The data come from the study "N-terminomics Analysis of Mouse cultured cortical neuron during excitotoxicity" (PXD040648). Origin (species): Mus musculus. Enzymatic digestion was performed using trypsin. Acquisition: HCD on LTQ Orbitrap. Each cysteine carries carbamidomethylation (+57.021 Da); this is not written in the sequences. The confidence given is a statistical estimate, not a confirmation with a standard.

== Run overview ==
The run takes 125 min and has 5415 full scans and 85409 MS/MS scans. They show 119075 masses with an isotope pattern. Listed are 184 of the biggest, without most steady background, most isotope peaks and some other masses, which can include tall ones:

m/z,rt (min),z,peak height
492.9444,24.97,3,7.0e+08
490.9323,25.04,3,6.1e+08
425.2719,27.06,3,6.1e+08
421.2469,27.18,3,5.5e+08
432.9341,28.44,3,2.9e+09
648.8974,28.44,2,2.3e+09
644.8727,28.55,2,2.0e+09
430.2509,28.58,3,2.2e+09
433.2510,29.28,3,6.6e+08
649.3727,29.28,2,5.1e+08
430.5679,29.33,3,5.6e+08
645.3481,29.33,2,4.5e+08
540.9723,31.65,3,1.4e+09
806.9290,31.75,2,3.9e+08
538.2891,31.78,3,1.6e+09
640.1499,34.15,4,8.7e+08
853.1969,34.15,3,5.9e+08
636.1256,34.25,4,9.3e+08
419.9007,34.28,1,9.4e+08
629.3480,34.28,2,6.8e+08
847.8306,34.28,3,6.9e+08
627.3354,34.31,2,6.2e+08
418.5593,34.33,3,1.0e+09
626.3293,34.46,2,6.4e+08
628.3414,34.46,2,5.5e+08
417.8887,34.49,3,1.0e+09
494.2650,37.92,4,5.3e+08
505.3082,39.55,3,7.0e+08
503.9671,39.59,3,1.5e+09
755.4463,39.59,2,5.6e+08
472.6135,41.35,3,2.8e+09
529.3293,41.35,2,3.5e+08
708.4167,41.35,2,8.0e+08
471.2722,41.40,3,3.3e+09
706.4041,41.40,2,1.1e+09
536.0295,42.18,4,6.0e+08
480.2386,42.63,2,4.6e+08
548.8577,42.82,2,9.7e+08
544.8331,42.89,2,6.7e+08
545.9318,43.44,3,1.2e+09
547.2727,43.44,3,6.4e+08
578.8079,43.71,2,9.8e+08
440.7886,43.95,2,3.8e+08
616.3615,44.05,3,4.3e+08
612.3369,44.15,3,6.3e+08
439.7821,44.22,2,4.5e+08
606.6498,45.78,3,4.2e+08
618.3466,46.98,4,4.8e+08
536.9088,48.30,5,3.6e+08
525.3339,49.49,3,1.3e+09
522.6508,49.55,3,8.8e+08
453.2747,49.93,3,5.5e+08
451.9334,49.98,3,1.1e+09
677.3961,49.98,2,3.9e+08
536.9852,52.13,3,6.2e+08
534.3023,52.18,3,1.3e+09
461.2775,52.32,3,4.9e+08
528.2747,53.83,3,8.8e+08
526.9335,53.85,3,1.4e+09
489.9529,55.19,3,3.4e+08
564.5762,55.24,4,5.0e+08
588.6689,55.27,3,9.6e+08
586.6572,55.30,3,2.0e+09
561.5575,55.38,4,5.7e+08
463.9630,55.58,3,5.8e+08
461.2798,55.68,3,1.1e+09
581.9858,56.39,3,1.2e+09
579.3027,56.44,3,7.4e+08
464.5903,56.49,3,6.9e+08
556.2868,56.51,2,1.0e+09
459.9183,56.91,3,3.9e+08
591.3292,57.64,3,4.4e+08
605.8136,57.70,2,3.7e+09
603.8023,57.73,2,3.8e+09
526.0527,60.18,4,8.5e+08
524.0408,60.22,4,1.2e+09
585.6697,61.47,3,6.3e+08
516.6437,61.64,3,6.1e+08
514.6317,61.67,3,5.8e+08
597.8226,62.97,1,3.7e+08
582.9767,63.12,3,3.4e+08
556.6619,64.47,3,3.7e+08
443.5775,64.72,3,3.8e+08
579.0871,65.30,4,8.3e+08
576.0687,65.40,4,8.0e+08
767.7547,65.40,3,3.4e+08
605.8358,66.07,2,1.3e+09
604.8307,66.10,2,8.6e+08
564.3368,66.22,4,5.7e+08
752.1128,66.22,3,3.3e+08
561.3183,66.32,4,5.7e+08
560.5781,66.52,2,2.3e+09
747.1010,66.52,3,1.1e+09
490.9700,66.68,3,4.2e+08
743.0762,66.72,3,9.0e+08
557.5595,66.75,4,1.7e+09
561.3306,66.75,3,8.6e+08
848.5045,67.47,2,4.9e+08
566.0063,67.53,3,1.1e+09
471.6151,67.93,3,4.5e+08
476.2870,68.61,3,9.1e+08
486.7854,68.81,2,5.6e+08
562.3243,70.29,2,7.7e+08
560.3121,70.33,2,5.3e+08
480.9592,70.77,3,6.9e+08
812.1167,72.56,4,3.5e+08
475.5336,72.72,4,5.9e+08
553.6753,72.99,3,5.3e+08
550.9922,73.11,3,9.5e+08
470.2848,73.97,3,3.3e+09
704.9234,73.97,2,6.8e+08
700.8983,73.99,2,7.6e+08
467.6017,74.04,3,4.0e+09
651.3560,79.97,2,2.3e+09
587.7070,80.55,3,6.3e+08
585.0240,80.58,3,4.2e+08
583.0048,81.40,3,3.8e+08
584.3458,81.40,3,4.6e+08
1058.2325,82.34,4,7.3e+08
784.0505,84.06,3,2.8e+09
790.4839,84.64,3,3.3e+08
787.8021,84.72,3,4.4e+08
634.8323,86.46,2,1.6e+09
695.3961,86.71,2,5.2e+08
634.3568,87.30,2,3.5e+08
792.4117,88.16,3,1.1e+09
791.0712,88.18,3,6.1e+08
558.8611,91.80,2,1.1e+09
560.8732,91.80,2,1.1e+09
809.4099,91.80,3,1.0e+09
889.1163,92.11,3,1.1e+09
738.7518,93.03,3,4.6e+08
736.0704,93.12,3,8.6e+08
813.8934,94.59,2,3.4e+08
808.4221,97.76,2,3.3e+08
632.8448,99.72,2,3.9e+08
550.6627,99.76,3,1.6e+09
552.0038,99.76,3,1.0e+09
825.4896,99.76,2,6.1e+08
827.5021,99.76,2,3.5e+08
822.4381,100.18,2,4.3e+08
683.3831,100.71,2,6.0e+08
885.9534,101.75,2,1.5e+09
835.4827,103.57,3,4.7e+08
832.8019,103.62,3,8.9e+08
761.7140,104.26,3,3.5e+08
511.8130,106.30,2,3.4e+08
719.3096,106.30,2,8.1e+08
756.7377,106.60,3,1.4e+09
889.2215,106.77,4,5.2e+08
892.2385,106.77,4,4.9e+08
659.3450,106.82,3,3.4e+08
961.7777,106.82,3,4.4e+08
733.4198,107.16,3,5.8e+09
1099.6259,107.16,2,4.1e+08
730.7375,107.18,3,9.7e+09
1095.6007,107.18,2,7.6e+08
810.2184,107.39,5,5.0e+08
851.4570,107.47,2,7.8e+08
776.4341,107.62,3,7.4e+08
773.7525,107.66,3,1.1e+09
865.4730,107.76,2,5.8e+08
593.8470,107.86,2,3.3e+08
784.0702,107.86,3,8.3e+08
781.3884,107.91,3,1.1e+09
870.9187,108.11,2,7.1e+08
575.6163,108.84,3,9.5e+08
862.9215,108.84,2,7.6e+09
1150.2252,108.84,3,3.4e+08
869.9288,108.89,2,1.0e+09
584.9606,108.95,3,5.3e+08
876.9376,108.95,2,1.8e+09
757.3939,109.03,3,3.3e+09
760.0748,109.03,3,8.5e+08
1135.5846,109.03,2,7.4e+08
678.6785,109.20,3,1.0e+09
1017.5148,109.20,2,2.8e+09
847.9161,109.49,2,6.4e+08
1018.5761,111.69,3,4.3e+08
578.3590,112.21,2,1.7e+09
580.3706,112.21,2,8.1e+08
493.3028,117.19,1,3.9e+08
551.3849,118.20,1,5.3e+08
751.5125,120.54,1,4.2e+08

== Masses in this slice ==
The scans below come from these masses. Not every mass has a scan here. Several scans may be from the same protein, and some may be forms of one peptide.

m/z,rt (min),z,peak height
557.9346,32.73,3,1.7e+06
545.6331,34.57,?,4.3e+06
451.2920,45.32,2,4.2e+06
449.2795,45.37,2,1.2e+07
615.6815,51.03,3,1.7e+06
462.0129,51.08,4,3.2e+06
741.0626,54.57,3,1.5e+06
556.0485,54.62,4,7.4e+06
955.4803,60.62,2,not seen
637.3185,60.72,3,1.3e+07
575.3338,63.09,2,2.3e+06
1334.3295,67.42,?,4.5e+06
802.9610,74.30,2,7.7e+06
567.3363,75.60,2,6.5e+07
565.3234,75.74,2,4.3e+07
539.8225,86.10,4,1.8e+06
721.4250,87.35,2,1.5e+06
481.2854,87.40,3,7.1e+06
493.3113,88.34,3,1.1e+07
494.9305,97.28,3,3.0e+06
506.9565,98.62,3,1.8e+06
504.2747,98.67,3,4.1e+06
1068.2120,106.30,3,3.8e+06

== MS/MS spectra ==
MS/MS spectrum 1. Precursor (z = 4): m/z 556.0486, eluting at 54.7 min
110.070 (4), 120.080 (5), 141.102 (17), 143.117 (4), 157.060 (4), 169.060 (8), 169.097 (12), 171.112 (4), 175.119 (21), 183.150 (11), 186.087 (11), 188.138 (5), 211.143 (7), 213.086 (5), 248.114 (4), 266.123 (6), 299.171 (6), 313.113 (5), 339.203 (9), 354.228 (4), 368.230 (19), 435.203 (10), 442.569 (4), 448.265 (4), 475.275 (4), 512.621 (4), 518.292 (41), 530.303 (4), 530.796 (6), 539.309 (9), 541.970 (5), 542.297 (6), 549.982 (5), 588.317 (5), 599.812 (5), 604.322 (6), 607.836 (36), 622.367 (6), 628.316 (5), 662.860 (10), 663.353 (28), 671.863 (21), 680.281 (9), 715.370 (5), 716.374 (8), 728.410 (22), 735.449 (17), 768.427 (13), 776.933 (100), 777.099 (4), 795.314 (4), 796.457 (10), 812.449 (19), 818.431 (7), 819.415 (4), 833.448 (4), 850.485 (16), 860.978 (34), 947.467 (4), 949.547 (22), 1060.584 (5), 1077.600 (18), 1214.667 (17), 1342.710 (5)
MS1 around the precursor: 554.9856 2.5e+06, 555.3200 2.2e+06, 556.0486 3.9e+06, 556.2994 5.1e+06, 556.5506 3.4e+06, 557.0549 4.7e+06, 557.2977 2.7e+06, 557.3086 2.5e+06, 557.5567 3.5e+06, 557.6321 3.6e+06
Fragment matches: 175.119 [y1], 622.367 [y4], 735.449 [y5], 368.230 [y5++], 850.485 [y6], 949.547 [y7], 475.275 [y7++], 1077.600 [y8], 539.309 [y8++], 1214.667 [y9], 607.836 [y9++], 1342.710 [y10], 671.863 [y10++], 728.410 [y11++], 776.933 [y12++], 518.292 [y12+++], 812.449 [y13++], 541.970 [y13+++], 860.978 [y14++], 171.112 [b2], 299.171 [b3], 833.448 [y6-NH3], 1060.584 [y8-NH3], 530.303 [y8-H2O++], 530.796 [y8-NH3++], 662.860 [y10-H2O++], 663.353 [y10-NH3++], 768.427 [y12-NH3++], 628.316 [b12-NH3++], 143.117 [a2], 141.102 [int(PA-CO)], 169.097 [int(PA)], 183.150 [int(PL-CO)], 186.087 [int(GQ)], 211.143 [int(PL)], 213.086 [int(DP)], 266.123 [int(QH)], 339.203 [int(PLQ)], 604.322 [int(PLQHQ)], 110.070 [imm H]
Ranking:
* LGQSDPAPLQHQVDIYQK(+28.03)R (confidence 85%)
Source protein: Transketolase (Tkt, P40142)

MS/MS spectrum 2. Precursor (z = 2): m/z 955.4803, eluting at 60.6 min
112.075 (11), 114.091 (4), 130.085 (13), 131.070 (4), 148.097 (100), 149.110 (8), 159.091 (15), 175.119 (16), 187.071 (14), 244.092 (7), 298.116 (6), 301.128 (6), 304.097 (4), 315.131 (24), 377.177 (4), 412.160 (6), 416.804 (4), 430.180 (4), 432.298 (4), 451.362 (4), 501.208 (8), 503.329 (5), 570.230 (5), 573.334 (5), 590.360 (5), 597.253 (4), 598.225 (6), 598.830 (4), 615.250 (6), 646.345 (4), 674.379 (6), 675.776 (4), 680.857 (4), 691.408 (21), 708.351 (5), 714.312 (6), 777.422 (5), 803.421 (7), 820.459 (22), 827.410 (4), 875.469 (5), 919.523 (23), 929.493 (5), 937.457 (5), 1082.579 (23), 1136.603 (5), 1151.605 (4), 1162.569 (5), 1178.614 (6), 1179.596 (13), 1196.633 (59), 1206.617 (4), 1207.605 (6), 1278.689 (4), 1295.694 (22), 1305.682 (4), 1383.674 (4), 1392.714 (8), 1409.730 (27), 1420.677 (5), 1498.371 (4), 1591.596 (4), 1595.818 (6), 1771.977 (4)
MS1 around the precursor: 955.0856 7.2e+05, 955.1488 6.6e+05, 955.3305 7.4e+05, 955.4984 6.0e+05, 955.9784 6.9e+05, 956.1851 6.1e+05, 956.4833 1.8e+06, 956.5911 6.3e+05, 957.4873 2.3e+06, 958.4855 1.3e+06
Fragment matches: 175.119 [y1], 432.298 [y3], 503.329 [y4], 590.360 [y5], 691.408 [y6], 820.459 [y7], 919.523 [y8], 1082.579 [y9], 1196.633 [y10], 1295.694 [y11], 1409.730 [y12], 1595.818 [y13], 187.071 [b2], 315.131 [b3], 501.208 [b4], 615.250 [b5], 714.312 [b6], 573.334 [y5-NH3], 674.379 [y6-NH3], 803.421 [y7-NH3], 1178.614 [y10-H2O], 1179.596 [y10-NH3], 1392.714 [y12-NH3], 598.225 [b5-NH3], 244.092 [int(DQ)], 301.128 [int(WN)], 159.091 [imm W]
Ranking:
* ADQWNVNYVETSAK(+28.03)TR (confidence 85%)
Source protein: Ras-related protein Ral-A (Rala, P63321)

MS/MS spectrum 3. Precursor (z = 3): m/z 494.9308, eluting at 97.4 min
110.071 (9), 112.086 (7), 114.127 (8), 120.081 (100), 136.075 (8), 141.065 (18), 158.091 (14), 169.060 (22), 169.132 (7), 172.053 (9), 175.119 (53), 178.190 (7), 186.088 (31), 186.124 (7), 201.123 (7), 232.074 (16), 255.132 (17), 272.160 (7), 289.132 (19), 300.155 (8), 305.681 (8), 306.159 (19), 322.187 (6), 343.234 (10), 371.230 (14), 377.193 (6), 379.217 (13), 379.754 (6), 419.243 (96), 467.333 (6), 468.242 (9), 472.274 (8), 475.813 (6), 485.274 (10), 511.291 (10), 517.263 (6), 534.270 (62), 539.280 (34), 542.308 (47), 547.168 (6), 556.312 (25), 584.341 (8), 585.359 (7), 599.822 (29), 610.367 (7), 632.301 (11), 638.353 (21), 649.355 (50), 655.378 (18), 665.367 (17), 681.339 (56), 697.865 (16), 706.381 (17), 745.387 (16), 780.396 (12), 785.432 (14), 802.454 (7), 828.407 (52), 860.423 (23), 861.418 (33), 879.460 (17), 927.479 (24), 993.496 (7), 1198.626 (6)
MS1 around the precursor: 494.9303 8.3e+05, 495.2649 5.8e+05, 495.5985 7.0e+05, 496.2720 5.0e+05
Fragment matches: 175.119 [y1], 306.159 [y2], 419.243 [y3], 534.270 [y4], 681.339 [y5], 828.407 [y6], 927.479 [y7], 542.308 [y8++], 1198.626 [y9], 599.822 [y9++], 649.355 [y10++], 706.381 [y11++], 186.088 [b2], 556.312 [b5], 655.378 [b6], 802.454 [b7], 289.132 [y2-NH3], 697.865 [y11-NH3++], 169.060 [b2-NH3], 539.280 [b5-NH3], 638.353 [b6-NH3], 785.432 [b7-NH3], 158.091 [a2], 272.160 [int(DK(+28.03))], 371.230 [int(VDK(+28.03))], 485.274 [int(NVDK(+28.03))], 112.086 [imm R-NH3], 120.081 [imm F]
Ranking:
* ANVDK(+28.03)VFFDLMR (confidence 90%)
Source protein: Ras-related protein Ral-A (Rala, P63321) (or a close relative)

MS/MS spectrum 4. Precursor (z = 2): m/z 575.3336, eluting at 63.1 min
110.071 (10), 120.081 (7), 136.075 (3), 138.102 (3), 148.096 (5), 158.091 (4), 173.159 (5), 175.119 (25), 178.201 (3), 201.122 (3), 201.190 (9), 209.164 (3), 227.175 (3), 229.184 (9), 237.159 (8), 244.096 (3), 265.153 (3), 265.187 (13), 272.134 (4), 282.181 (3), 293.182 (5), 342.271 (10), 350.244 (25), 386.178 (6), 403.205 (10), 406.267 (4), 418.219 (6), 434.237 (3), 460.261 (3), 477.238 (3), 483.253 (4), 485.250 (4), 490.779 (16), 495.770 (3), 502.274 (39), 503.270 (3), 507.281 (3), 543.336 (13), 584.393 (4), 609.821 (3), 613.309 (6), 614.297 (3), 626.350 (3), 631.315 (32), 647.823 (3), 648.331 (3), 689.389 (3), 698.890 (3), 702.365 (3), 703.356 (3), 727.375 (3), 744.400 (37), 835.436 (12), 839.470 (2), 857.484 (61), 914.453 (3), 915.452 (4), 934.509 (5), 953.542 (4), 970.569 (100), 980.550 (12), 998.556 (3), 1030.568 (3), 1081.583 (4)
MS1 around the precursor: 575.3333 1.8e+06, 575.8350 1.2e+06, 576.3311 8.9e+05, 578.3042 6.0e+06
Fragment matches: 175.119 [y1], 403.205 [y3], 502.274 [y4], 631.315 [y5], 744.400 [y6], 857.484 [y7], 970.569 [y8], 293.182 [b2], 406.267 [b3], 158.091 [y1-NH3], 272.134 [y2-NH3], 386.178 [y3-NH3], 485.250 [y4-NH3], 613.309 [y5-H2O], 727.375 [y6-NH3], 839.470 [y7-H2O], 953.542 [y8-NH3], 229.184 [b2-CH4SO], 342.271 [b3-CH4SO], 584.393 [b5-CH4SO], 265.187 [a2], 543.336 [precursor-CH4SO++], 227.175 [int(IL)]
Ranking:
* (+32.06)-M(+15.99)ILLEVNNR (confidence 90%)
Source protein: Actin-related protein 2/3 complex subunit 2 (Arpc2, Q9CVB6)

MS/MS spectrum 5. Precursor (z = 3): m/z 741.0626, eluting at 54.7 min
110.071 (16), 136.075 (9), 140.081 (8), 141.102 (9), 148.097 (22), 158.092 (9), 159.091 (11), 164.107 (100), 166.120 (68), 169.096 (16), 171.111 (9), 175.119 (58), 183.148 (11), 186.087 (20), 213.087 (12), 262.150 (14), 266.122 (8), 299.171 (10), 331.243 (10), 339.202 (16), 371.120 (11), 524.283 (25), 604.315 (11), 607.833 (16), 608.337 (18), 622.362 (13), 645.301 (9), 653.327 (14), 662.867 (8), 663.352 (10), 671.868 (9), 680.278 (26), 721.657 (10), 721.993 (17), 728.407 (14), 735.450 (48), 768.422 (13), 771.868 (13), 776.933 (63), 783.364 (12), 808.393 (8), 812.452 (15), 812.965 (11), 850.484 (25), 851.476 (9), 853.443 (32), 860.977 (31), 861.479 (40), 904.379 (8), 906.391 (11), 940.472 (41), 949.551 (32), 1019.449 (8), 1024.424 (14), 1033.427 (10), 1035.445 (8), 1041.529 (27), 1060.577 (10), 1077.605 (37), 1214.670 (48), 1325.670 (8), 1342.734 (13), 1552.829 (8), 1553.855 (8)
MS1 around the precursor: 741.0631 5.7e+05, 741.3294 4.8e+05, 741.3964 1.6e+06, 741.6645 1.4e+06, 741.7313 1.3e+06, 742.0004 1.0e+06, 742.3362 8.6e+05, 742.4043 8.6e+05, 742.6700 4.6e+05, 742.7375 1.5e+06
The same neutral mass as scan 1, in a different charge state and at about the same time. Shared peaks include that scan's y9, y9++, y10, y10++, y11++, y12++, y13++ and y14++.
Fragment matches: 175.119 [y1], 331.243 [y2], 622.362 [y4], 735.450 [y5], 850.484 [y6], 949.551 [y7], 1077.605 [y8], 1214.670 [y9], 607.833 [y9++], 1342.734 [y10], 671.868 [y10++], 728.407 [y11++], 1552.829 [y12], 776.933 [y12++], 812.452 [y13++], 860.977 [y14++], 171.111 [b2], 299.171 [b3], 158.092 [y1-NH3], 1060.577 [y8-NH3], 1325.670 [y10-NH3], 662.867 [y10-H2O++], 663.352 [y10-NH3++], 768.422 [y12-NH3++], 141.102 [int(PA-CO)], 169.096 [int(PA)], 186.087 [int(GQ)], 213.087 [int(DP)], 339.202 [int(PLQ)], 110.071 [imm H], 136.075 [imm Y], 608.337 [y9++ 13C], 861.479 [y14++ 13C]
Ranking:
* LGQSDPAPLQHQVDIYQK(+28.03)R (confidence 90%)
Source protein: Transketolase (Tkt, P40142)

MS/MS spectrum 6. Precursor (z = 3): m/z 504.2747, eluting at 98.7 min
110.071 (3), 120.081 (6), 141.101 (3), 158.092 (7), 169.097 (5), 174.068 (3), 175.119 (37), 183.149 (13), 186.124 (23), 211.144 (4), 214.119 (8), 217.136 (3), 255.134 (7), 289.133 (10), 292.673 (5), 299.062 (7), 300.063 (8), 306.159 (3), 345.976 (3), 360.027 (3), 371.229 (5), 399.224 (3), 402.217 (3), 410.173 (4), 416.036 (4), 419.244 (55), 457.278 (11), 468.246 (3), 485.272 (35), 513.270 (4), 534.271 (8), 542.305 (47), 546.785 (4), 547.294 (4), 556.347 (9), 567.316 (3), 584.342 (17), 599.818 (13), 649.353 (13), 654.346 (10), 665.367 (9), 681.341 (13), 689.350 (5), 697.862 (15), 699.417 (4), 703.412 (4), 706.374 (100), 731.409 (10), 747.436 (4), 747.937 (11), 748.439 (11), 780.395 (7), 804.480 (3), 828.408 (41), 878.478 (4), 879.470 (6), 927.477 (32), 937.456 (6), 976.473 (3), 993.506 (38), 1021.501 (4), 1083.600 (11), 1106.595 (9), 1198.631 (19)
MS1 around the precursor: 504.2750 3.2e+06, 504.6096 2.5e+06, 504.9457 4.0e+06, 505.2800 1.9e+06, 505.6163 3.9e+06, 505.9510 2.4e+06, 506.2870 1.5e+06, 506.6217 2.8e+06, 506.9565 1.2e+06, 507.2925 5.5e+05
Against scan 3, the neutral mass is about 28.03 Da heavier. Shared peaks include scan 3's y5, y6, y7, y8++, y9, y9++, y10++ and y11++. Shifted by that mass: that scan's b2 to 214.119, b5 to 584.342.
Fragment matches: 175.119 [y1], 306.159 [y2], 419.244 [y3], 534.271 [y4], 681.341 [y5], 828.408 [y6], 927.477 [y7], 1083.600 [y8], 542.305 [y8++], 1198.631 [y9], 599.818 [y9++], 649.353 [y10++], 706.374 [y11++], 214.119 [b2], 584.342 [b5], 292.673 [b5++], 546.785 [b9++], 158.092 [y1-NH3], 289.133 [y2-NH3], 402.217 [y3-NH3], 697.862 [y11-NH3++], 567.316 [b5-NH3], 186.124 [a2], 556.347 [a5], 371.229 [int(VDK(+28.03))], 410.173 [int(FFD)], 485.272 [int(NVDK(+28.03))], 120.081 [imm F]
Ranking:
* (+28.03)-ANVDK(+28.03)VFFDLMR (confidence 90%)
Source protein: Ras-related protein Ral-A (Rala, P63321) (or a close relative)

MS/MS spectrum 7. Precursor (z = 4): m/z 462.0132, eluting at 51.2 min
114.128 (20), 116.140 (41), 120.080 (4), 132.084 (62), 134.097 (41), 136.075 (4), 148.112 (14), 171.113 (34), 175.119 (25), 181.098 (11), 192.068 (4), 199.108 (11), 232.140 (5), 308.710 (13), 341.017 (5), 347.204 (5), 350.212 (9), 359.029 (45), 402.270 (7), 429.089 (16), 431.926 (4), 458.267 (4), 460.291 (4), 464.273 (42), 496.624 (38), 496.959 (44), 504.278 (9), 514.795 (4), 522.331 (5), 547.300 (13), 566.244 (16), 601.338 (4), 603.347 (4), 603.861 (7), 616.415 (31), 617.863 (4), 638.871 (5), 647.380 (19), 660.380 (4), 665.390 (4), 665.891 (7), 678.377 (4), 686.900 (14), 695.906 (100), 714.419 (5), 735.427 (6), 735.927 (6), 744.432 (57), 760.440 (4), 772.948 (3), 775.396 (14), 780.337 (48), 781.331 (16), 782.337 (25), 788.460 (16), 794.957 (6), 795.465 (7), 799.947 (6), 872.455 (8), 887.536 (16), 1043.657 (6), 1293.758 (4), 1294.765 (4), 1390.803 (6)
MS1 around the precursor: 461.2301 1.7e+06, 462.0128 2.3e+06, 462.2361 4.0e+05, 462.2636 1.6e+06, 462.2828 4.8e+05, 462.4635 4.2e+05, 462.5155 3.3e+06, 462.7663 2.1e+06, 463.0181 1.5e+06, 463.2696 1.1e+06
Fragment matches: 175.119 [y1], 347.204 [y3], 460.291 [y4], 616.415 [y5], 308.710 [y5++], 788.460 [y7], 887.536 [y8], 1043.657 [y9], 522.331 [y9++], 603.861 [y10++], 1293.758 [y11], 647.380 [y11++], 431.926 [y11+++], 1390.803 [y12], 695.906 [y12++], 464.273 [y12+++], 744.432 [y13++], 496.624 [y13+++], 794.957 [y14++], 714.419 [y6-NH3], 638.871 [y11-NH3++], 686.900 [y12-H2O++], 735.427 [y13-H2O++], 735.927 [y13-NH3++], 132.084 [a1], 171.113 [int(PT-CO)], 181.098 [int(PT-H2O)], 199.108 [int(PT)], 504.278 [int(PSYK(+28.03))], 601.338 [int(PPSYK(+28.03))], 603.347 [int(PSYK(+28.03)V)], 136.075 [imm Y], 496.959 [y13+++ 13C], 795.465 [y14++ 13C], 1294.765 [y11 13C]
Ranking:
* (+28.03)-MPTPPSYK(+28.03)VGDK(+28.03)IATR (confidence 90%)
Source protein: Transketolase (Tkt, P40142)

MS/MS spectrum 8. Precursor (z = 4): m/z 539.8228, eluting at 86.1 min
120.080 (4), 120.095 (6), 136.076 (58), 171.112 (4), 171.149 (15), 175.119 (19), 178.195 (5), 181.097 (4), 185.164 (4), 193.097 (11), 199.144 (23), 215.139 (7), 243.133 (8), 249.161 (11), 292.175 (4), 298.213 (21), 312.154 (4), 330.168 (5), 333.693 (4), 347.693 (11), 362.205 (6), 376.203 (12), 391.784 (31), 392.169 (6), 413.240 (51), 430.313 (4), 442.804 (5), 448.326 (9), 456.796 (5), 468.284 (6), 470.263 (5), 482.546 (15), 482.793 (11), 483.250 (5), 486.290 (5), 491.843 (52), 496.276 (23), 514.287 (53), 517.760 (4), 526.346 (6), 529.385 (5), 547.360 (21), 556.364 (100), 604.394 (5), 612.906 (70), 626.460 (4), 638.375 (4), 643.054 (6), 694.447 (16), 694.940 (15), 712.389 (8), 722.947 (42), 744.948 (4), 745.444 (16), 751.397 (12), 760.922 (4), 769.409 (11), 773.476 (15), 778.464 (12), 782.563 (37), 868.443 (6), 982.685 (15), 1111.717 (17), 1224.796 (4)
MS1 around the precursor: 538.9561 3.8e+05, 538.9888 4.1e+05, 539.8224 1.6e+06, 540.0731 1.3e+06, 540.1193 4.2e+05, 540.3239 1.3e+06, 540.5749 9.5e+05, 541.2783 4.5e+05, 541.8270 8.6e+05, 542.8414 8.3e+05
Fragment matches: 215.139 [y2], 1111.717 [y10], 556.364 [y10++], 1224.796 [y11], 612.906 [y11++], 694.447 [y12++], 722.947 [y13++], 773.476 [y14++], 712.389 [b7], 769.409 [b8], 547.360 [y10-H2O++], 604.394 [y11-NH3++], 751.397 [b8-H2O], 298.213 [int(LAL)], 136.076 [imm Y]
Ranking:
* LPSDVVTGYLALR(+28.03)K(+28.03)ATSIVP (confidence 35%)
Source protein: INO80 complex subunit C (Ino80c, Q8BHA0), if the peptide is right

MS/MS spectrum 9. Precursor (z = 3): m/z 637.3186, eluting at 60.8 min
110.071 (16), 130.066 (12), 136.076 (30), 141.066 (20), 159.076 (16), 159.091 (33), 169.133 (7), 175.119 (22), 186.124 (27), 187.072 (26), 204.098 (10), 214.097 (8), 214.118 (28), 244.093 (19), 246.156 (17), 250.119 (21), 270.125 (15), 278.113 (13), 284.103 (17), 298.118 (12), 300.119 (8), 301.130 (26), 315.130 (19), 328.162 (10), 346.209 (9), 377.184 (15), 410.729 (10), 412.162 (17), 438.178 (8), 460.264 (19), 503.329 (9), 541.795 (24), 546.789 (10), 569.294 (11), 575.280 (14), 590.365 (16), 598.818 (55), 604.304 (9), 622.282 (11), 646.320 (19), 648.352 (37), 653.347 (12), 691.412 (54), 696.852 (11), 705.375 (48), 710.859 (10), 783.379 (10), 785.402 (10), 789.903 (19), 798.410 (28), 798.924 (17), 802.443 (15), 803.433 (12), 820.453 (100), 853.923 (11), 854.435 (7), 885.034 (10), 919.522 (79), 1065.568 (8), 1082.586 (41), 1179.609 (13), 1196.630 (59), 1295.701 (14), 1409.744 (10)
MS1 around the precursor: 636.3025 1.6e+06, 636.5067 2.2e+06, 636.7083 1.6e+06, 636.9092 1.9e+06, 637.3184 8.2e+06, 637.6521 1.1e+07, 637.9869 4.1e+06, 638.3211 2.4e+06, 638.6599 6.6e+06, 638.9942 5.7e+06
Same neutral mass as scan 2, at another charge and at about the same time. Recurring here: scan 2's y5, y6, y7, y8, y9, y10, y11 and y12.
Fragment matches: 175.119 [y1], 503.329 [y4], 590.365 [y5], 691.412 [y6], 346.209 [y6++], 820.453 [y7], 410.729 [y7++], 919.522 [y8], 460.264 [y8++], 1082.586 [y9], 541.795 [y9++], 1196.630 [y10], 598.818 [y10++], 1295.701 [y11], 648.352 [y11++], 1409.744 [y12], 705.375 [y12++], 798.410 [y13++], 187.072 [b2], 315.130 [b3], 802.443 [y7-H2O], 803.433 [y7-NH3], 1065.568 [y9-NH3], 1179.609 [y10-NH3], 789.903 [y13-NH3++], 853.923 [y14-NH3++], 159.076 [a2], 186.124 [int(NV-CO)], 214.118 [int(NV)], 244.093 [int(DQ)], 250.119 [int(NY-CO)], 278.113 [int(NY)], 301.130 [int(WN)], 328.162 [int(NVN)], 377.184 [int(VNY)], 136.076 [imm Y], 159.091 [imm W]
Ranking:
* ADQWNVNYVETSAK(+28.03)TR (confidence 85%)
Source protein: Ras-related protein Ral-A (Rala, P63321)

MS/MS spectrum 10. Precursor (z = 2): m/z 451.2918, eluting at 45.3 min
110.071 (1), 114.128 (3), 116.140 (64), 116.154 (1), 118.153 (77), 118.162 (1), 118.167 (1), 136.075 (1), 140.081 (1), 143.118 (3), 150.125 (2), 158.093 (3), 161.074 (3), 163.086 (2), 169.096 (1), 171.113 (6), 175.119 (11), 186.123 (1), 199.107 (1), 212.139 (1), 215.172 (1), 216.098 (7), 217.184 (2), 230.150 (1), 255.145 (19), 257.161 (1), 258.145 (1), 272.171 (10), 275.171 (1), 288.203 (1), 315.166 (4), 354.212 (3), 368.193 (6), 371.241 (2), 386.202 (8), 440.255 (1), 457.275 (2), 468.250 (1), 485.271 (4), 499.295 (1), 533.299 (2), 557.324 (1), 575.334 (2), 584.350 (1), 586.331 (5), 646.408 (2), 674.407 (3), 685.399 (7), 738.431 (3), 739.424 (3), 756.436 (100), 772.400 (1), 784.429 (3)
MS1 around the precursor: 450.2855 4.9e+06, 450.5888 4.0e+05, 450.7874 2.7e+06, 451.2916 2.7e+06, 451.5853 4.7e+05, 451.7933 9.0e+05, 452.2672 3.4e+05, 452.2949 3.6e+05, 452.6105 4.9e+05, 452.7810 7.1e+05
Fragment matches: 175.119 [y1], 272.171 [y2], 371.241 [y3], 499.295 [y4], 586.331 [y5], 685.399 [y6], 756.436 [y7], 217.184 [b2], 158.093 [y1-NH3], 255.145 [y2-NH3], 354.212 [y3-NH3], 738.431 [y7-H2O], 118.153 [a1], 143.118 [int(AV-CO)], 171.113 [int(AV)], 216.098 [int(SQ)], 258.145 [int(AVS)], 315.166 [int(VSQ)], 386.202 [int(AVSQ)]
Ranking:
* (+32.06)-LAVSQVPR (confidence 90%)
Source protein: Transketolase (Tkt, P40142)

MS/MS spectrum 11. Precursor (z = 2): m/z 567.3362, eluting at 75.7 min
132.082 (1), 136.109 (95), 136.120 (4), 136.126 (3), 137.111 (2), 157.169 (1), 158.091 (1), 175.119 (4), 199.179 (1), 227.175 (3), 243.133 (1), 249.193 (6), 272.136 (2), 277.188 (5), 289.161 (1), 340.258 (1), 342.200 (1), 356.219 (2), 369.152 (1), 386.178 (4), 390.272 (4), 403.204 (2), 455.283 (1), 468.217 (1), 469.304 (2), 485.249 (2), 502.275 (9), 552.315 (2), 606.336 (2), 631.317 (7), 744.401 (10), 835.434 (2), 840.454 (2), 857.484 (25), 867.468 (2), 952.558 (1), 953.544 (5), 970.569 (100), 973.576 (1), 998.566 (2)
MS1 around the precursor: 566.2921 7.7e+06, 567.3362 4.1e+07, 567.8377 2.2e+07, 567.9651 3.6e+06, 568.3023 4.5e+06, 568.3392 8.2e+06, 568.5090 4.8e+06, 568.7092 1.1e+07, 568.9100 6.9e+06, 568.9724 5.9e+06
Relative to scan 4, this peptide measures about 15.99 Da lighter. Shared peaks include that scan's y1, y3, y4, y5, y6, y7 and y8. Moved by the same mass: that scan's b2 to 277.188, b3 to 390.272.
Fragment matches: 175.119 [y1], 289.161 [y2], 403.204 [y3], 502.275 [y4], 631.317 [y5], 744.401 [y6], 857.484 [y7], 970.569 [y8], 277.188 [b2], 390.272 [b3], 158.091 [y1-NH3], 272.136 [y2-NH3], 386.178 [y3-NH3], 485.249 [y4-NH3], 840.454 [y7-NH3], 952.558 [y8-H2O], 953.544 [y8-NH3], 136.109 [a1], 249.193 [a2], 199.179 [int(IL-CO)], 227.175 [int(IL)], 243.133 [int(LE)], 340.258 [int(ILL)], 342.200 [int(LEV)], 356.219 [int(LLE)], 455.283 [int(LLEV)], 469.304 [int(ILLE)], 137.111 [a1 13C]
Ranking:
* (+32.06)-MILLEVNNR (confidence 90%)
Source protein: Actin-related protein 2/3 complex subunit 2 (Arpc2, Q9CVB6)

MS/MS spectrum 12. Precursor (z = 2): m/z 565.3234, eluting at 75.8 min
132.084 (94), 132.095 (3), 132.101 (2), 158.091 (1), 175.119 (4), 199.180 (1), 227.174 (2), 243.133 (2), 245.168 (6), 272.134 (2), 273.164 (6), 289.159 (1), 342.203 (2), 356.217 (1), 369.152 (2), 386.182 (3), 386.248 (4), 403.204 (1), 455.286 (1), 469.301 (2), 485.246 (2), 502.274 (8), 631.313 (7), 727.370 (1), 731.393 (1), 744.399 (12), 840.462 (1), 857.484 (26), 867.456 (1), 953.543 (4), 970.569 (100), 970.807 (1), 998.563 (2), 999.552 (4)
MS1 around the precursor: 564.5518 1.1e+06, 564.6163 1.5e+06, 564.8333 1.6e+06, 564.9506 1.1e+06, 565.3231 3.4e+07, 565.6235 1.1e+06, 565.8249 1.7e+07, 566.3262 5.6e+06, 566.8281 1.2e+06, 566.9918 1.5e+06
Against scan 11, the neutral mass is about 4.03 Da lighter. Shared peaks include that scan's y1, y2, y3, y4, y5, y6, y7 and y8. Shifted by that mass: that scan's b2 to 273.164, b3 to 386.248.
Fragment matches: 175.119 [y1], 289.159 [y2], 403.204 [y3], 502.274 [y4], 631.313 [y5], 744.399 [y6], 857.484 [y7], 970.569 [y8], 273.164 [b2], 386.248 [b3], 158.091 [y1-NH3], 272.134 [y2-NH3], 386.182 [y3-NH3], 485.246 [y4-NH3], 727.370 [y6-NH3], 840.462 [y7-NH3], 953.543 [y8-NH3], 132.084 [a1], 245.168 [a2], 199.180 [int(IL-CO)], 227.174 [int(IL)], 243.133 [int(LE)], 342.203 [int(LEV)], 356.217 [int(LLE)], 455.286 [int(LLEV)], 469.301 [int(ILLE)]
Ranking:
* (+28.03)-MILLEVNNR (confidence 90%)
Source protein: Actin-related protein 2/3 complex subunit 2 (Arpc2, Q9CVB6)

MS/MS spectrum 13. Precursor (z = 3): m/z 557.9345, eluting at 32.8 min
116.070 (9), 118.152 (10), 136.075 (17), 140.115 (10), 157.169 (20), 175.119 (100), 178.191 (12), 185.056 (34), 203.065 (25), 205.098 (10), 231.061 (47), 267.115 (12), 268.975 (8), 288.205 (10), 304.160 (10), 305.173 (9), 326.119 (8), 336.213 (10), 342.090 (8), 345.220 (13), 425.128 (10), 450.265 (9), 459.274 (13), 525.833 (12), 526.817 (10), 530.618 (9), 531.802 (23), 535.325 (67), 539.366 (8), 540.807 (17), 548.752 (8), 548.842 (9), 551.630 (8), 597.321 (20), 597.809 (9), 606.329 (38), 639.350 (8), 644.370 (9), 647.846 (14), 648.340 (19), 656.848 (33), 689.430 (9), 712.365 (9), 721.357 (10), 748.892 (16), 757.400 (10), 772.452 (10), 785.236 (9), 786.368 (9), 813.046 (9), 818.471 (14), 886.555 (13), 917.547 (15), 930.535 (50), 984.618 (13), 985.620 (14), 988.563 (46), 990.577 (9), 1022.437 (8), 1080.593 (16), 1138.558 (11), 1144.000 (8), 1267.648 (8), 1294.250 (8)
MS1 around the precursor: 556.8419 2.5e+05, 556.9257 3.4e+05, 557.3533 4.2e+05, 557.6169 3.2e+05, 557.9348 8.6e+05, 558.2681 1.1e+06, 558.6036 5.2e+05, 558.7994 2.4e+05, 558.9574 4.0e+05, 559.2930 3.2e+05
Fragment matches: 175.119 [y1], 689.430 [y5], 345.220 [y5++], 818.471 [y6], 917.547 [y7], 459.274 [y7++], 1080.593 [y8], 540.807 [y8++], 606.329 [y9++], 656.848 [y10++], 231.061 [b2], 336.213 [y5-H2O++], 450.265 [y7-H2O++], 531.802 [y8-H2O++], 597.321 [y9-H2O++], 597.809 [y9-NH3++], 647.846 [y10-H2O++], 648.340 [y10-NH3++], 712.365 [y11-H2O++], 342.090 [b3-H2O], 203.065 [a2], 136.075 [imm Y]
Ranking:
* DDETMYVESK(+28.03)K(+28.03)DR (confidence 85%)
Source protein: Actin-related protein 2/3 complex subunit 2 (Arpc2, Q9CVB6)

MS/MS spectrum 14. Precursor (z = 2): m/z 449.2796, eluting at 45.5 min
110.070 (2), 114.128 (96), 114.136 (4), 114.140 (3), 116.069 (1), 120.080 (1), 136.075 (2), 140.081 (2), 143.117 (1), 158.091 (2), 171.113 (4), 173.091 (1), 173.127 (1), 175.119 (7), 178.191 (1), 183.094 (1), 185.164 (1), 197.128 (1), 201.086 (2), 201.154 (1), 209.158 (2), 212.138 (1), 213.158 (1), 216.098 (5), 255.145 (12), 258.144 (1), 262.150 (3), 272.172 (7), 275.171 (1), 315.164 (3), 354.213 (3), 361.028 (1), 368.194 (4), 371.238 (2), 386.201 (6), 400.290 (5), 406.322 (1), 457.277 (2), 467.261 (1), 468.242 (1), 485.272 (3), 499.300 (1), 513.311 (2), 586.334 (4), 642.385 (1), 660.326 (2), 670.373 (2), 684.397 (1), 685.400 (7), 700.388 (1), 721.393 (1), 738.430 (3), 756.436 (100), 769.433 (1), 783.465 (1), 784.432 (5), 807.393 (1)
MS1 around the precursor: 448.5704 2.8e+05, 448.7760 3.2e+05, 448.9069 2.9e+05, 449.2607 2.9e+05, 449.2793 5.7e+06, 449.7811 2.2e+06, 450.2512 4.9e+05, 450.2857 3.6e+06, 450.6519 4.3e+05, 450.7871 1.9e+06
Relative to scan 10, the neutral mass is about 4.02 Da lighter. Shared peaks include that scan's y1, y2, y3, y4, y5, y6 and y7. Shifted by that mass: that scan's b2 to 213.158.
Fragment matches: 175.119 [y1], 272.172 [y2], 371.238 [y3], 499.300 [y4], 586.334 [y5], 685.400 [y6], 756.436 [y7], 213.158 [b2], 158.091 [y1-NH3], 255.145 [y2-NH3], 354.213 [y3-NH3], 738.430 [y7-H2O], 114.128 [a1], 185.164 [a2], 143.117 [int(AV-CO)], 171.113 [int(AV)], 197.128 [int(VP)], 216.098 [int(SQ)], 258.144 [int(AVS)], 315.164 [int(VSQ)], 386.201 [int(AVSQ)]
Ranking:
* (+28.03)-LAVSQVPR (confidence 90%)
Source protein: Transketolase (Tkt, P40142)

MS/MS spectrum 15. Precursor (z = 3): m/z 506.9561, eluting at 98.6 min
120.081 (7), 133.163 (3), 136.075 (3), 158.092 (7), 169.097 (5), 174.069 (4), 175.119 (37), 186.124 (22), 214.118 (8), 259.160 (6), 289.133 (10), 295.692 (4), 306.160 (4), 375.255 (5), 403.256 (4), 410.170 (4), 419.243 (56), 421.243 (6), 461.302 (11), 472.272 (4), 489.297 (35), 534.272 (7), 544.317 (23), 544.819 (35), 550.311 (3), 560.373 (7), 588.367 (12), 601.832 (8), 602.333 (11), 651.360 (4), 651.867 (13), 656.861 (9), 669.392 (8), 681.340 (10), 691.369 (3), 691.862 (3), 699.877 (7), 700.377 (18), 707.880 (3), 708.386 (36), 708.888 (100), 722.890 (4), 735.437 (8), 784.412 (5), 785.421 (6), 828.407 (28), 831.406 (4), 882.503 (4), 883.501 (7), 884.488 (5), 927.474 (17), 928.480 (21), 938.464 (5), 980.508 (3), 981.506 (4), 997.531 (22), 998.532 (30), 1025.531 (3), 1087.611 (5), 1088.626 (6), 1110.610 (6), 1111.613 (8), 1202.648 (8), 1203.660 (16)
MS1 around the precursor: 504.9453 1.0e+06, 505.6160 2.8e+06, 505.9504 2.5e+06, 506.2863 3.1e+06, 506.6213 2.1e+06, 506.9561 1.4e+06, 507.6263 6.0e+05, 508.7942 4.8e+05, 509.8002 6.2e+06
Compared with scan 6, the neutral mass is about 8.04 Da heavier. The peaks in common include scan 6's y1, y2, y3, y4, y5, y6 and y7.
Fragment matches: 175.119 [y1], 306.160 [y2], 419.243 [y3], 534.272 [y4], 681.340 [y5], 828.407 [y6], 927.474 [y7], 544.317 [y8++], 1202.648 [y9], 601.832 [y9++], 651.360 [y10++], 708.386 [y11++], 158.092 [y1-NH3], 289.133 [y2-NH3], 699.877 [y11-NH3++], 375.255 [int(VDK(+32.06))], 410.170 [int(FFD)], 489.297 [int(NVDK(+32.06))], 120.081 [imm F], 602.333 [y9++ 13C]
Ranking:
* (+32.06)-ANVDK(+32.06)VFFDLMR (confidence 90%)
Source protein: Ras-related protein Ral-A (Rala, P63321) (or a close relative)

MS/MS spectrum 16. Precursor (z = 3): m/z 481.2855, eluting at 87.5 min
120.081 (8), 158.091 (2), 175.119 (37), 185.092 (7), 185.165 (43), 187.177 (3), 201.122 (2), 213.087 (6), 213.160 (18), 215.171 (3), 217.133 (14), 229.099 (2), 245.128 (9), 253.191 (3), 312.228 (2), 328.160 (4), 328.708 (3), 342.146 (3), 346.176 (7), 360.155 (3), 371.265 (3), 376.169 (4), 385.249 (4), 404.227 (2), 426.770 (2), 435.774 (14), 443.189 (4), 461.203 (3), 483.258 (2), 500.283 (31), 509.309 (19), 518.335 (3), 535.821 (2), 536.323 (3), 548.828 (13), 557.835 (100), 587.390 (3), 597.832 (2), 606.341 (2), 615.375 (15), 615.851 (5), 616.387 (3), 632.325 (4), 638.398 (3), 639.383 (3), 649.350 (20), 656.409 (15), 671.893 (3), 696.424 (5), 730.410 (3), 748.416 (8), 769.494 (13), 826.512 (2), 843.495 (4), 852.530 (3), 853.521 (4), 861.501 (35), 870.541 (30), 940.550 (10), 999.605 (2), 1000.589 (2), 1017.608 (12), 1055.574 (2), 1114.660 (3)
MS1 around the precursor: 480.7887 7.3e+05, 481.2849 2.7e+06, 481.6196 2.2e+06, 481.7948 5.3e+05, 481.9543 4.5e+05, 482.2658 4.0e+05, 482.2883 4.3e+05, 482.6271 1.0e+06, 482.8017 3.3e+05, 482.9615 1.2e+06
Fragment matches: 175.119 [y1], 500.283 [y4], 656.409 [y5], 328.708 [y5++], 769.494 [y6], 385.249 [y6++], 870.541 [y7], 435.774 [y7++], 1017.608 [y8], 509.309 [y8++], 1114.660 [y9], 557.835 [y9++], 671.893 [y11++], 213.160 [b2], 158.091 [y1-NH3], 483.258 [y4-NH3], 638.398 [y5-H2O], 639.383 [y5-NH3], 852.530 [y7-H2O], 853.521 [y7-NH3], 426.770 [y7-H2O++], 999.605 [y8-H2O], 1000.589 [y8-NH3], 548.828 [y9-H2O++], 606.341 [y10-H2O++], 185.165 [a2], 185.092 [int(DP-CO)], 213.087 [int(DP)], 217.133 [int(PF-CO)], 245.128 [int(PF)], 346.176 [int(PFT)], 360.155 [int(DPF)], 371.265 [int(TIK(+28.03))], 461.203 [int(DPFT)], 518.335 [int(FTIK(+28.03))], 120.081 [imm F]
Ranking:
* VLDPFTIK(+28.03)PLDR (confidence 90%)
Source protein: Transketolase (Tkt, P40142)

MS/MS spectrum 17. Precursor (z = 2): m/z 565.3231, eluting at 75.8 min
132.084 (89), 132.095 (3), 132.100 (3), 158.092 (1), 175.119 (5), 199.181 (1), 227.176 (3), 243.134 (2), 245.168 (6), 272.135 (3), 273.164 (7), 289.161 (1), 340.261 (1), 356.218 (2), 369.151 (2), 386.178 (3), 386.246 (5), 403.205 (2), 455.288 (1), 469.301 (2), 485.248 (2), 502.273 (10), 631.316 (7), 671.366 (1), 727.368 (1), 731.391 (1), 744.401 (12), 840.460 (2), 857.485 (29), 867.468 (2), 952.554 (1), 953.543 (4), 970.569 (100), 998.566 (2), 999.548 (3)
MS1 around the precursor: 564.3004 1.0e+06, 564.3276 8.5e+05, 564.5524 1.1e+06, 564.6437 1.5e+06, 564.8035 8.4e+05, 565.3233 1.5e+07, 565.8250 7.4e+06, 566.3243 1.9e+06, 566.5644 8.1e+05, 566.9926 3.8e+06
The same precursor as scan 12 and at about the same time. Recurring here: scan 12's y1, y2, y3, y4, y5, y6, y7 and y8.
Fragment matches: 175.119 [y1], 289.161 [y2], 403.205 [y3], 502.273 [y4], 631.316 [y5], 744.401 [y6], 857.485 [y7], 970.569 [y8], 273.164 [b2], 386.246 [b3], 158.092 [y1-NH3], 272.135 [y2-NH3], 386.178 [y3-NH3], 485.248 [y4-NH3], 727.368 [y6-NH3], 840.460 [y7-NH3], 952.554 [y8-H2O], 953.543 [y8-NH3], 132.084 [a1], 245.168 [a2], 199.181 [int(IL-CO)], 227.176 [int(IL)], 243.134 [int(LE)], 340.261 [int(ILL)], 356.218 [int(LLE)], 455.288 [int(LLEV)], 469.301 [int(ILLE)]
Ranking:
* (+28.03)-MILLEVNNR (confidence 90%)
Source protein: Actin-related protein 2/3 complex subunit 2 (Arpc2, Q9CVB6)

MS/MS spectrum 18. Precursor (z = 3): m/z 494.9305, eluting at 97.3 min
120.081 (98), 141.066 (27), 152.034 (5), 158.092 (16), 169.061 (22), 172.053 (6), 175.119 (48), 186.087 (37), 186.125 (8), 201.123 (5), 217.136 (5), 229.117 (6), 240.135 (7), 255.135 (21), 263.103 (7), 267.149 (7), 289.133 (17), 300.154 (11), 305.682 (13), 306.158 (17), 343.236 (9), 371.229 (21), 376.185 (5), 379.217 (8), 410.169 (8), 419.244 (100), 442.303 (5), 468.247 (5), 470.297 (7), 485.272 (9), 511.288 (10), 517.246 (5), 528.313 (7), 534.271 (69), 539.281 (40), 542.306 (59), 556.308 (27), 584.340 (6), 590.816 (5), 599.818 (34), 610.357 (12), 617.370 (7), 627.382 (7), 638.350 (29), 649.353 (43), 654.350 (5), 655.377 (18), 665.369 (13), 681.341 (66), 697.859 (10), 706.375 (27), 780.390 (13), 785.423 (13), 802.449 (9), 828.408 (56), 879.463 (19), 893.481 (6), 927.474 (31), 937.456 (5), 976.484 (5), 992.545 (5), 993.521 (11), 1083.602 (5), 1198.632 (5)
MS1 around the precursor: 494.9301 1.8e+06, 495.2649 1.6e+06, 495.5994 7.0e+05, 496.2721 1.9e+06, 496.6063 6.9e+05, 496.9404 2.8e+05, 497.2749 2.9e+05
Same precursor as scan 3 and at about the same time. Recurring here: scan 3's y5, y6, y7, y8++, y9, y9++, y10++ and y11++.
Fragment matches: 175.119 [y1], 306.158 [y2], 419.244 [y3], 534.271 [y4], 681.341 [y5], 828.408 [y6], 927.474 [y7], 1083.602 [y8], 542.306 [y8++], 1198.632 [y9], 599.818 [y9++], 649.353 [y10++], 706.375 [y11++], 186.087 [b2], 556.308 [b5], 655.377 [b6], 802.449 [b7], 289.133 [y2-NH3], 517.246 [y4-NH3], 590.816 [y9-H2O++], 697.859 [y11-NH3++], 169.061 [b2-NH3], 267.149 [b3-H2O], 539.281 [b5-NH3], 638.350 [b6-NH3], 785.423 [b7-NH3], 158.092 [a2], 528.313 [a5], 627.382 [a6], 201.123 [int(DL-CO)], 229.117 [int(DL)], 263.103 [int(FD)], 371.229 [int(VDK(+28.03))], 376.185 [int(FDL)], 410.169 [int(FFD)], 470.297 [int(VDK(+28.03)V)], 485.272 [int(NVDK(+28.03))], 120.081 [imm F]
Ranking:
* ANVDK(+28.03)VFFDLMR (confidence 90%)
Source protein: Ras-related protein Ral-A (Rala, P63321) (or a close relative)

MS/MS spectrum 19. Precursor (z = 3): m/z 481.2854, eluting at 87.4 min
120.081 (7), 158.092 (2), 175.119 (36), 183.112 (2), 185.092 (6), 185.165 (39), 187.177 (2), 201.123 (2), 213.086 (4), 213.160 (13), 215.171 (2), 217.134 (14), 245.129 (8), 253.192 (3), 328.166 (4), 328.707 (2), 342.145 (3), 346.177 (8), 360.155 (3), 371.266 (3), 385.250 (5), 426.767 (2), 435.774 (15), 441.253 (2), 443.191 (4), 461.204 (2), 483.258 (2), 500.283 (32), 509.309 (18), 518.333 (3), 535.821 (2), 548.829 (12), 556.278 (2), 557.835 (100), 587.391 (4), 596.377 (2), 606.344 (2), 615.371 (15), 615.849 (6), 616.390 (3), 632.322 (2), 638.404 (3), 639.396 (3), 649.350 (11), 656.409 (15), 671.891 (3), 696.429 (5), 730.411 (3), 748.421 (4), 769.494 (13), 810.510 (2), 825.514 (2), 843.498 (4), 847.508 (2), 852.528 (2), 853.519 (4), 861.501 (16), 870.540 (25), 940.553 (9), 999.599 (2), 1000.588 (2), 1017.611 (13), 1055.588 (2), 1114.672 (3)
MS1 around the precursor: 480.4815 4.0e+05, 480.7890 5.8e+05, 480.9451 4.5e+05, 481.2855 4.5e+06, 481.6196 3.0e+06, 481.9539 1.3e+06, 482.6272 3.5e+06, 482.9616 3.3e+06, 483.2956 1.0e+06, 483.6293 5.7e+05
Same precursor as scan 16 and at about the same time. Shared peaks include that scan's y6++, y7, y7++, y8, y8++, y9, y9++ and y11++.
Fragment matches: 175.119 [y1], 500.283 [y4], 656.409 [y5], 328.707 [y5++], 769.494 [y6], 385.250 [y6++], 870.540 [y7], 435.774 [y7++], 1017.611 [y8], 509.309 [y8++], 1114.672 [y9], 557.835 [y9++], 671.891 [y11++], 213.160 [b2], 158.092 [y1-NH3], 483.258 [y4-NH3], 638.404 [y5-H2O], 852.528 [y7-H2O], 853.519 [y7-NH3], 426.767 [y7-H2O++], 999.599 [y8-H2O], 1000.588 [y8-NH3], 548.829 [y9-H2O++], 606.344 [y10-H2O++], 185.165 [a2], 185.092 [int(DP-CO)], 213.086 [int(DP)], 217.134 [int(PF-CO)], 245.129 [int(PF)], 328.166 [int(PFT-H2O)], 346.177 [int(PFT)], 360.155 [int(DPF)], 371.266 [int(TIK(+28.03))], 461.204 [int(DPFT)], 518.333 [int(FTIK(+28.03))], 120.081 [imm F]
Ranking:
* VLDPFTIK(+28.03)PLDR (confidence 90%)
Source protein: Transketolase (Tkt, P40142)

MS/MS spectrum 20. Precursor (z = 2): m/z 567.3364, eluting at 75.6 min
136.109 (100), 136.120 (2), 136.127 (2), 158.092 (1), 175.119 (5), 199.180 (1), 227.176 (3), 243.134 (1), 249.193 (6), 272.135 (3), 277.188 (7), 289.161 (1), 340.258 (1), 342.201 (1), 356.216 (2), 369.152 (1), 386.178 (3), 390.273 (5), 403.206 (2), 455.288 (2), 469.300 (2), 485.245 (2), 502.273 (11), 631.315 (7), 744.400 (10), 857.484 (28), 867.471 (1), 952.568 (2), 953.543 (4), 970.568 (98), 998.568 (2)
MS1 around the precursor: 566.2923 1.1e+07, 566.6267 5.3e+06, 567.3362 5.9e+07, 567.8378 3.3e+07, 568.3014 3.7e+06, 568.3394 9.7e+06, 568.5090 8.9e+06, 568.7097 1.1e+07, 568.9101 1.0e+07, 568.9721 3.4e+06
The same precursor as scan 11 and at about the same time. Shared peaks include that scan's y1, y2, y3, y4, y5, y6, y7 and y8.
Fragment matches: 175.119 [y1], 289.161 [y2], 403.206 [y3], 502.273 [y4], 631.315 [y5], 744.400 [y6], 857.484 [y7], 970.568 [y8], 277.188 [b2], 390.273 [b3], 158.092 [y1-NH3], 272.135 [y2-NH3], 386.178 [y3-NH3], 485.245 [y4-NH3], 953.543 [y8-NH3], 136.109 [a1], 249.193 [a2], 199.180 [int(IL-CO)], 227.176 [int(IL)], 243.134 [int(LE)], 340.258 [int(ILL)], 342.201 [int(LEV)], 356.216 [int(LLE)], 455.288 [int(LLEV)], 469.300 [int(ILLE)]
Ranking:
* (+32.06)-MILLEVNNR (confidence 90%)
Source protein: Actin-related protein 2/3 complex subunit 2 (Arpc2, Q9CVB6)

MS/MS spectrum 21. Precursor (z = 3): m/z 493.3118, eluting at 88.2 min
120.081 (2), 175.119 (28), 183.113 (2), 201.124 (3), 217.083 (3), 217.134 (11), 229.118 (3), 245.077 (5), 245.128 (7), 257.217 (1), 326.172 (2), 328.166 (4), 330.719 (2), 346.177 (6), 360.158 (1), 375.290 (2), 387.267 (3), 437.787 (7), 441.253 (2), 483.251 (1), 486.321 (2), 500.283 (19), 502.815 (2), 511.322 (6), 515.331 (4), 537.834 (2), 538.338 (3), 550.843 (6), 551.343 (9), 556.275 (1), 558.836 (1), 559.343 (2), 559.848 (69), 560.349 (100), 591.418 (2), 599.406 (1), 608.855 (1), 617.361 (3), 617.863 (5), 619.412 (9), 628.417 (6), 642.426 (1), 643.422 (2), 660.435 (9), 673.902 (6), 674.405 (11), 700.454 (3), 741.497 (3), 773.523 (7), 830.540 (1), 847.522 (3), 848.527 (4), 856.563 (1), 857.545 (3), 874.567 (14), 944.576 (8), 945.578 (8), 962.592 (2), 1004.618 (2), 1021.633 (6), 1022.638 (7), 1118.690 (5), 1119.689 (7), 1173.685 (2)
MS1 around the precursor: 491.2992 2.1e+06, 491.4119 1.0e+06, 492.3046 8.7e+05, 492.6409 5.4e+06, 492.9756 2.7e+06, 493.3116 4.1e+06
Fragment matches: 175.119 [y1], 500.283 [y4], 660.435 [y5], 330.719 [y5++], 773.523 [y6], 387.267 [y6++], 874.567 [y7], 437.787 [y7++], 1021.633 [y8], 511.322 [y8++], 1118.690 [y9], 559.848 [y9++], 617.361 [y10++], 673.902 [y11++], 642.426 [y5-H2O], 856.563 [y7-H2O], 857.545 [y7-NH3], 1004.618 [y8-NH3], 550.843 [y9-H2O++], 201.124 [int(LD-CO)], 217.134 [int(PF-CO)], 229.118 [int(LD)], 245.128 [int(PF)], 326.172 [int(LDP)], 328.166 [int(PFT-H2O)], 346.177 [int(PFT)], 360.158 [int(DPF)], 375.290 [int(TIK(+32.06))], 486.321 [int(K(+32.06)PLD)], 619.412 [int(PFTIK(+32.06))], 120.081 [imm F], 617.863 [y10++ 13C], 1022.638 [y8 13C]
Ranking:
* (+32.06)-VLDPFTIK(+32.06)PLDR (confidence 90%)
Source protein: Transketolase (Tkt, P40142)

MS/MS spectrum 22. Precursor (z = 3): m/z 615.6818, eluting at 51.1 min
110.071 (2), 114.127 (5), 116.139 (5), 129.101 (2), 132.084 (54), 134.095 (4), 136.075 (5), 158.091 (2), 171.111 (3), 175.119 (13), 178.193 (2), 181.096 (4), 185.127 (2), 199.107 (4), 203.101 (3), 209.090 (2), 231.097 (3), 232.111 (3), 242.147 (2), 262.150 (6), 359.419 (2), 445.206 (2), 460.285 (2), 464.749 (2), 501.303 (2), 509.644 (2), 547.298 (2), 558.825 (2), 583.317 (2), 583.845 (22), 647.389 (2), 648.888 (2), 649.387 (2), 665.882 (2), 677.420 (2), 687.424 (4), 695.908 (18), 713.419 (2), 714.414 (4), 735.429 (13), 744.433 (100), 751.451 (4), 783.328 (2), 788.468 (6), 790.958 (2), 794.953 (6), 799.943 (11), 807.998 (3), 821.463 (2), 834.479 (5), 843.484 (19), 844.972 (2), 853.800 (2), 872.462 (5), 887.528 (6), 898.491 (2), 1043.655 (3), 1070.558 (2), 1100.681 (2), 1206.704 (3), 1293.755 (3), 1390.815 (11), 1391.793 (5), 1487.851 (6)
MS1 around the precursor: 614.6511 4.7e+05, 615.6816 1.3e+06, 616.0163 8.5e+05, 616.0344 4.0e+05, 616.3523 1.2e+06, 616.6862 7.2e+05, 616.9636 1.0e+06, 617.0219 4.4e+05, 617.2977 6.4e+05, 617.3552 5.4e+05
Same neutral mass as scan 7, at another charge and at about the same time. Shared peaks include scan 7's y8, y9, y11, y11++, y12, y12++, y13++ and y14++.
Fragment matches: 175.119 [y1], 460.285 [y4], 788.468 [y7], 887.528 [y8], 1043.655 [y9], 1206.704 [y10], 1293.755 [y11], 647.389 [y11++], 1390.815 [y12], 695.908 [y12++], 1487.851 [y13], 744.433 [y13++], 794.953 [y14++], 843.484 [y15++], 158.091 [y1-NH3], 713.419 [y6-H2O], 714.414 [y6-NH3], 735.429 [y13-H2O++], 834.479 [y15-H2O++], 132.084 [a1], 171.111 [int(PT-CO)], 181.096 [int(PT-H2O)], 185.127 [int(IA)], 199.107 [int(PT)], 445.206 [int(PPSY)], 136.075 [imm Y]
Ranking:
* (+28.03)-MPTPPSYK(+28.03)VGDK(+28.03)IATR (confidence 90%)
Source protein: Transketolase (Tkt, P40142)

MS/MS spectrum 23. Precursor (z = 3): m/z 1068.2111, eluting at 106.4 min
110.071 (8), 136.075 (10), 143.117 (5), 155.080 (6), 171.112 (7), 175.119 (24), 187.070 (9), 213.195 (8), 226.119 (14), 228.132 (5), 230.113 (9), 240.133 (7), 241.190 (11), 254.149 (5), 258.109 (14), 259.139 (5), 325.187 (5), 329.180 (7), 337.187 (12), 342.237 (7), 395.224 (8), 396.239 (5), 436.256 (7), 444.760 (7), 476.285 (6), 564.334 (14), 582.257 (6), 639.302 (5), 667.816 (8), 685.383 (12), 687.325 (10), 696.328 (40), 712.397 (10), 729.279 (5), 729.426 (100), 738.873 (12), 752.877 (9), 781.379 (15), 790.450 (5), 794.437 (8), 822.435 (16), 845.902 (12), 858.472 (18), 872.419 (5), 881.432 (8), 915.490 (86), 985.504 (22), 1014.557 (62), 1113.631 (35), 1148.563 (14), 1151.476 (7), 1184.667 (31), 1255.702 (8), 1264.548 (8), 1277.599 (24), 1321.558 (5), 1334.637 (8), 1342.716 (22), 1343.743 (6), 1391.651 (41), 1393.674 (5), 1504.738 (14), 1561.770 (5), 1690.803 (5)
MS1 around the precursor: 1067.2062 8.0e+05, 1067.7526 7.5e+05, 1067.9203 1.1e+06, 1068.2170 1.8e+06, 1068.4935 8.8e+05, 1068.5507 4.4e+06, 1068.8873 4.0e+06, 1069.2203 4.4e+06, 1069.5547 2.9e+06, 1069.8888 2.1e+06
Fragment matches: no assignments
Ranking: unidentified

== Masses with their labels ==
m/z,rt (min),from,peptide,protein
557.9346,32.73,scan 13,DDETMYVESK(+28.03)K(+28.03)DR,Arpc2
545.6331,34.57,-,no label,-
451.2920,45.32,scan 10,(+32.06)-LAVSQVPR,Tkt
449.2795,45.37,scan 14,(+28.03)-LAVSQVPR,Tkt
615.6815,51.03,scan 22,(+28.03)-MPTPPSYK(+28.03)VGDK(+28.03)IATR,Tkt
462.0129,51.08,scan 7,(+28.03)-MPTPPSYK(+28.03)VGDK(+28.03)IATR,Tkt
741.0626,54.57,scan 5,LGQSDPAPLQHQVDIYQK(+28.03)R,Tkt
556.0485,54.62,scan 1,LGQSDPAPLQHQVDIYQK(+28.03)R,Tkt
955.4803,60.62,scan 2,ADQWNVNYVETSAK(+28.03)TR,Rala
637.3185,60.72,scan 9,ADQWNVNYVETSAK(+28.03)TR,Rala
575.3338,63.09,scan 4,(+32.06)-M(+15.99)ILLEVNNR,Arpc2
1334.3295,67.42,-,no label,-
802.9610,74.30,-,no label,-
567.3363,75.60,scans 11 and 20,(+32.06)-MILLEVNNR,Arpc2
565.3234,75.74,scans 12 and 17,(+28.03)-MILLEVNNR,Arpc2
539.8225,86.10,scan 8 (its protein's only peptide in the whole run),LPSDVVTGYLALR(+28.03)K(+28.03)ATSIVP (only a guess),"Ino80c, if the peptide is right (rests on one peptide)"
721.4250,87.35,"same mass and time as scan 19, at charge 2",VLDPFTIK(+28.03)PLDR,Tkt
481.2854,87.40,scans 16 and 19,VLDPFTIK(+28.03)PLDR,Tkt
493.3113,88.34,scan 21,(+32.06)-VLDPFTIK(+32.06)PLDR,Tkt
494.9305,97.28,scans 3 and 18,ANVDK(+28.03)VFFDLMR,Rala (or a close relative)
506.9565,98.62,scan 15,(+32.06)-ANVDK(+32.06)VFFDLMR,Rala (or a close relative)
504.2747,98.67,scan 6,(+28.03)-ANVDK(+28.03)VFFDLMR,Rala (or a close relative)
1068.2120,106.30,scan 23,no label,-

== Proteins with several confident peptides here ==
- Scans 1, 5, 7, 10, 14, 16, 19, 21 and 22: 4 peptides of Transketolase (Tkt, P40142). These scans cover residues 187-205, 303-318, 531-542 and 587-594 of its 623 residues.
- Scans 2, 3, 6, 9, 15 and 18: 2 peptides of Ras-related protein Ral-A (Rala, P63321). These scans cover residues 146-173 of its 206 residues. 1 of the peptides could also come from a close relative.
- Scans 4, 11, 12, 13, 17 and 20: 2 peptides of Actin-related protein 2/3 complex subunit 2 (Arpc2, Q9CVB6). These scans cover residues 1-9 and 148-160 of its 300 residues.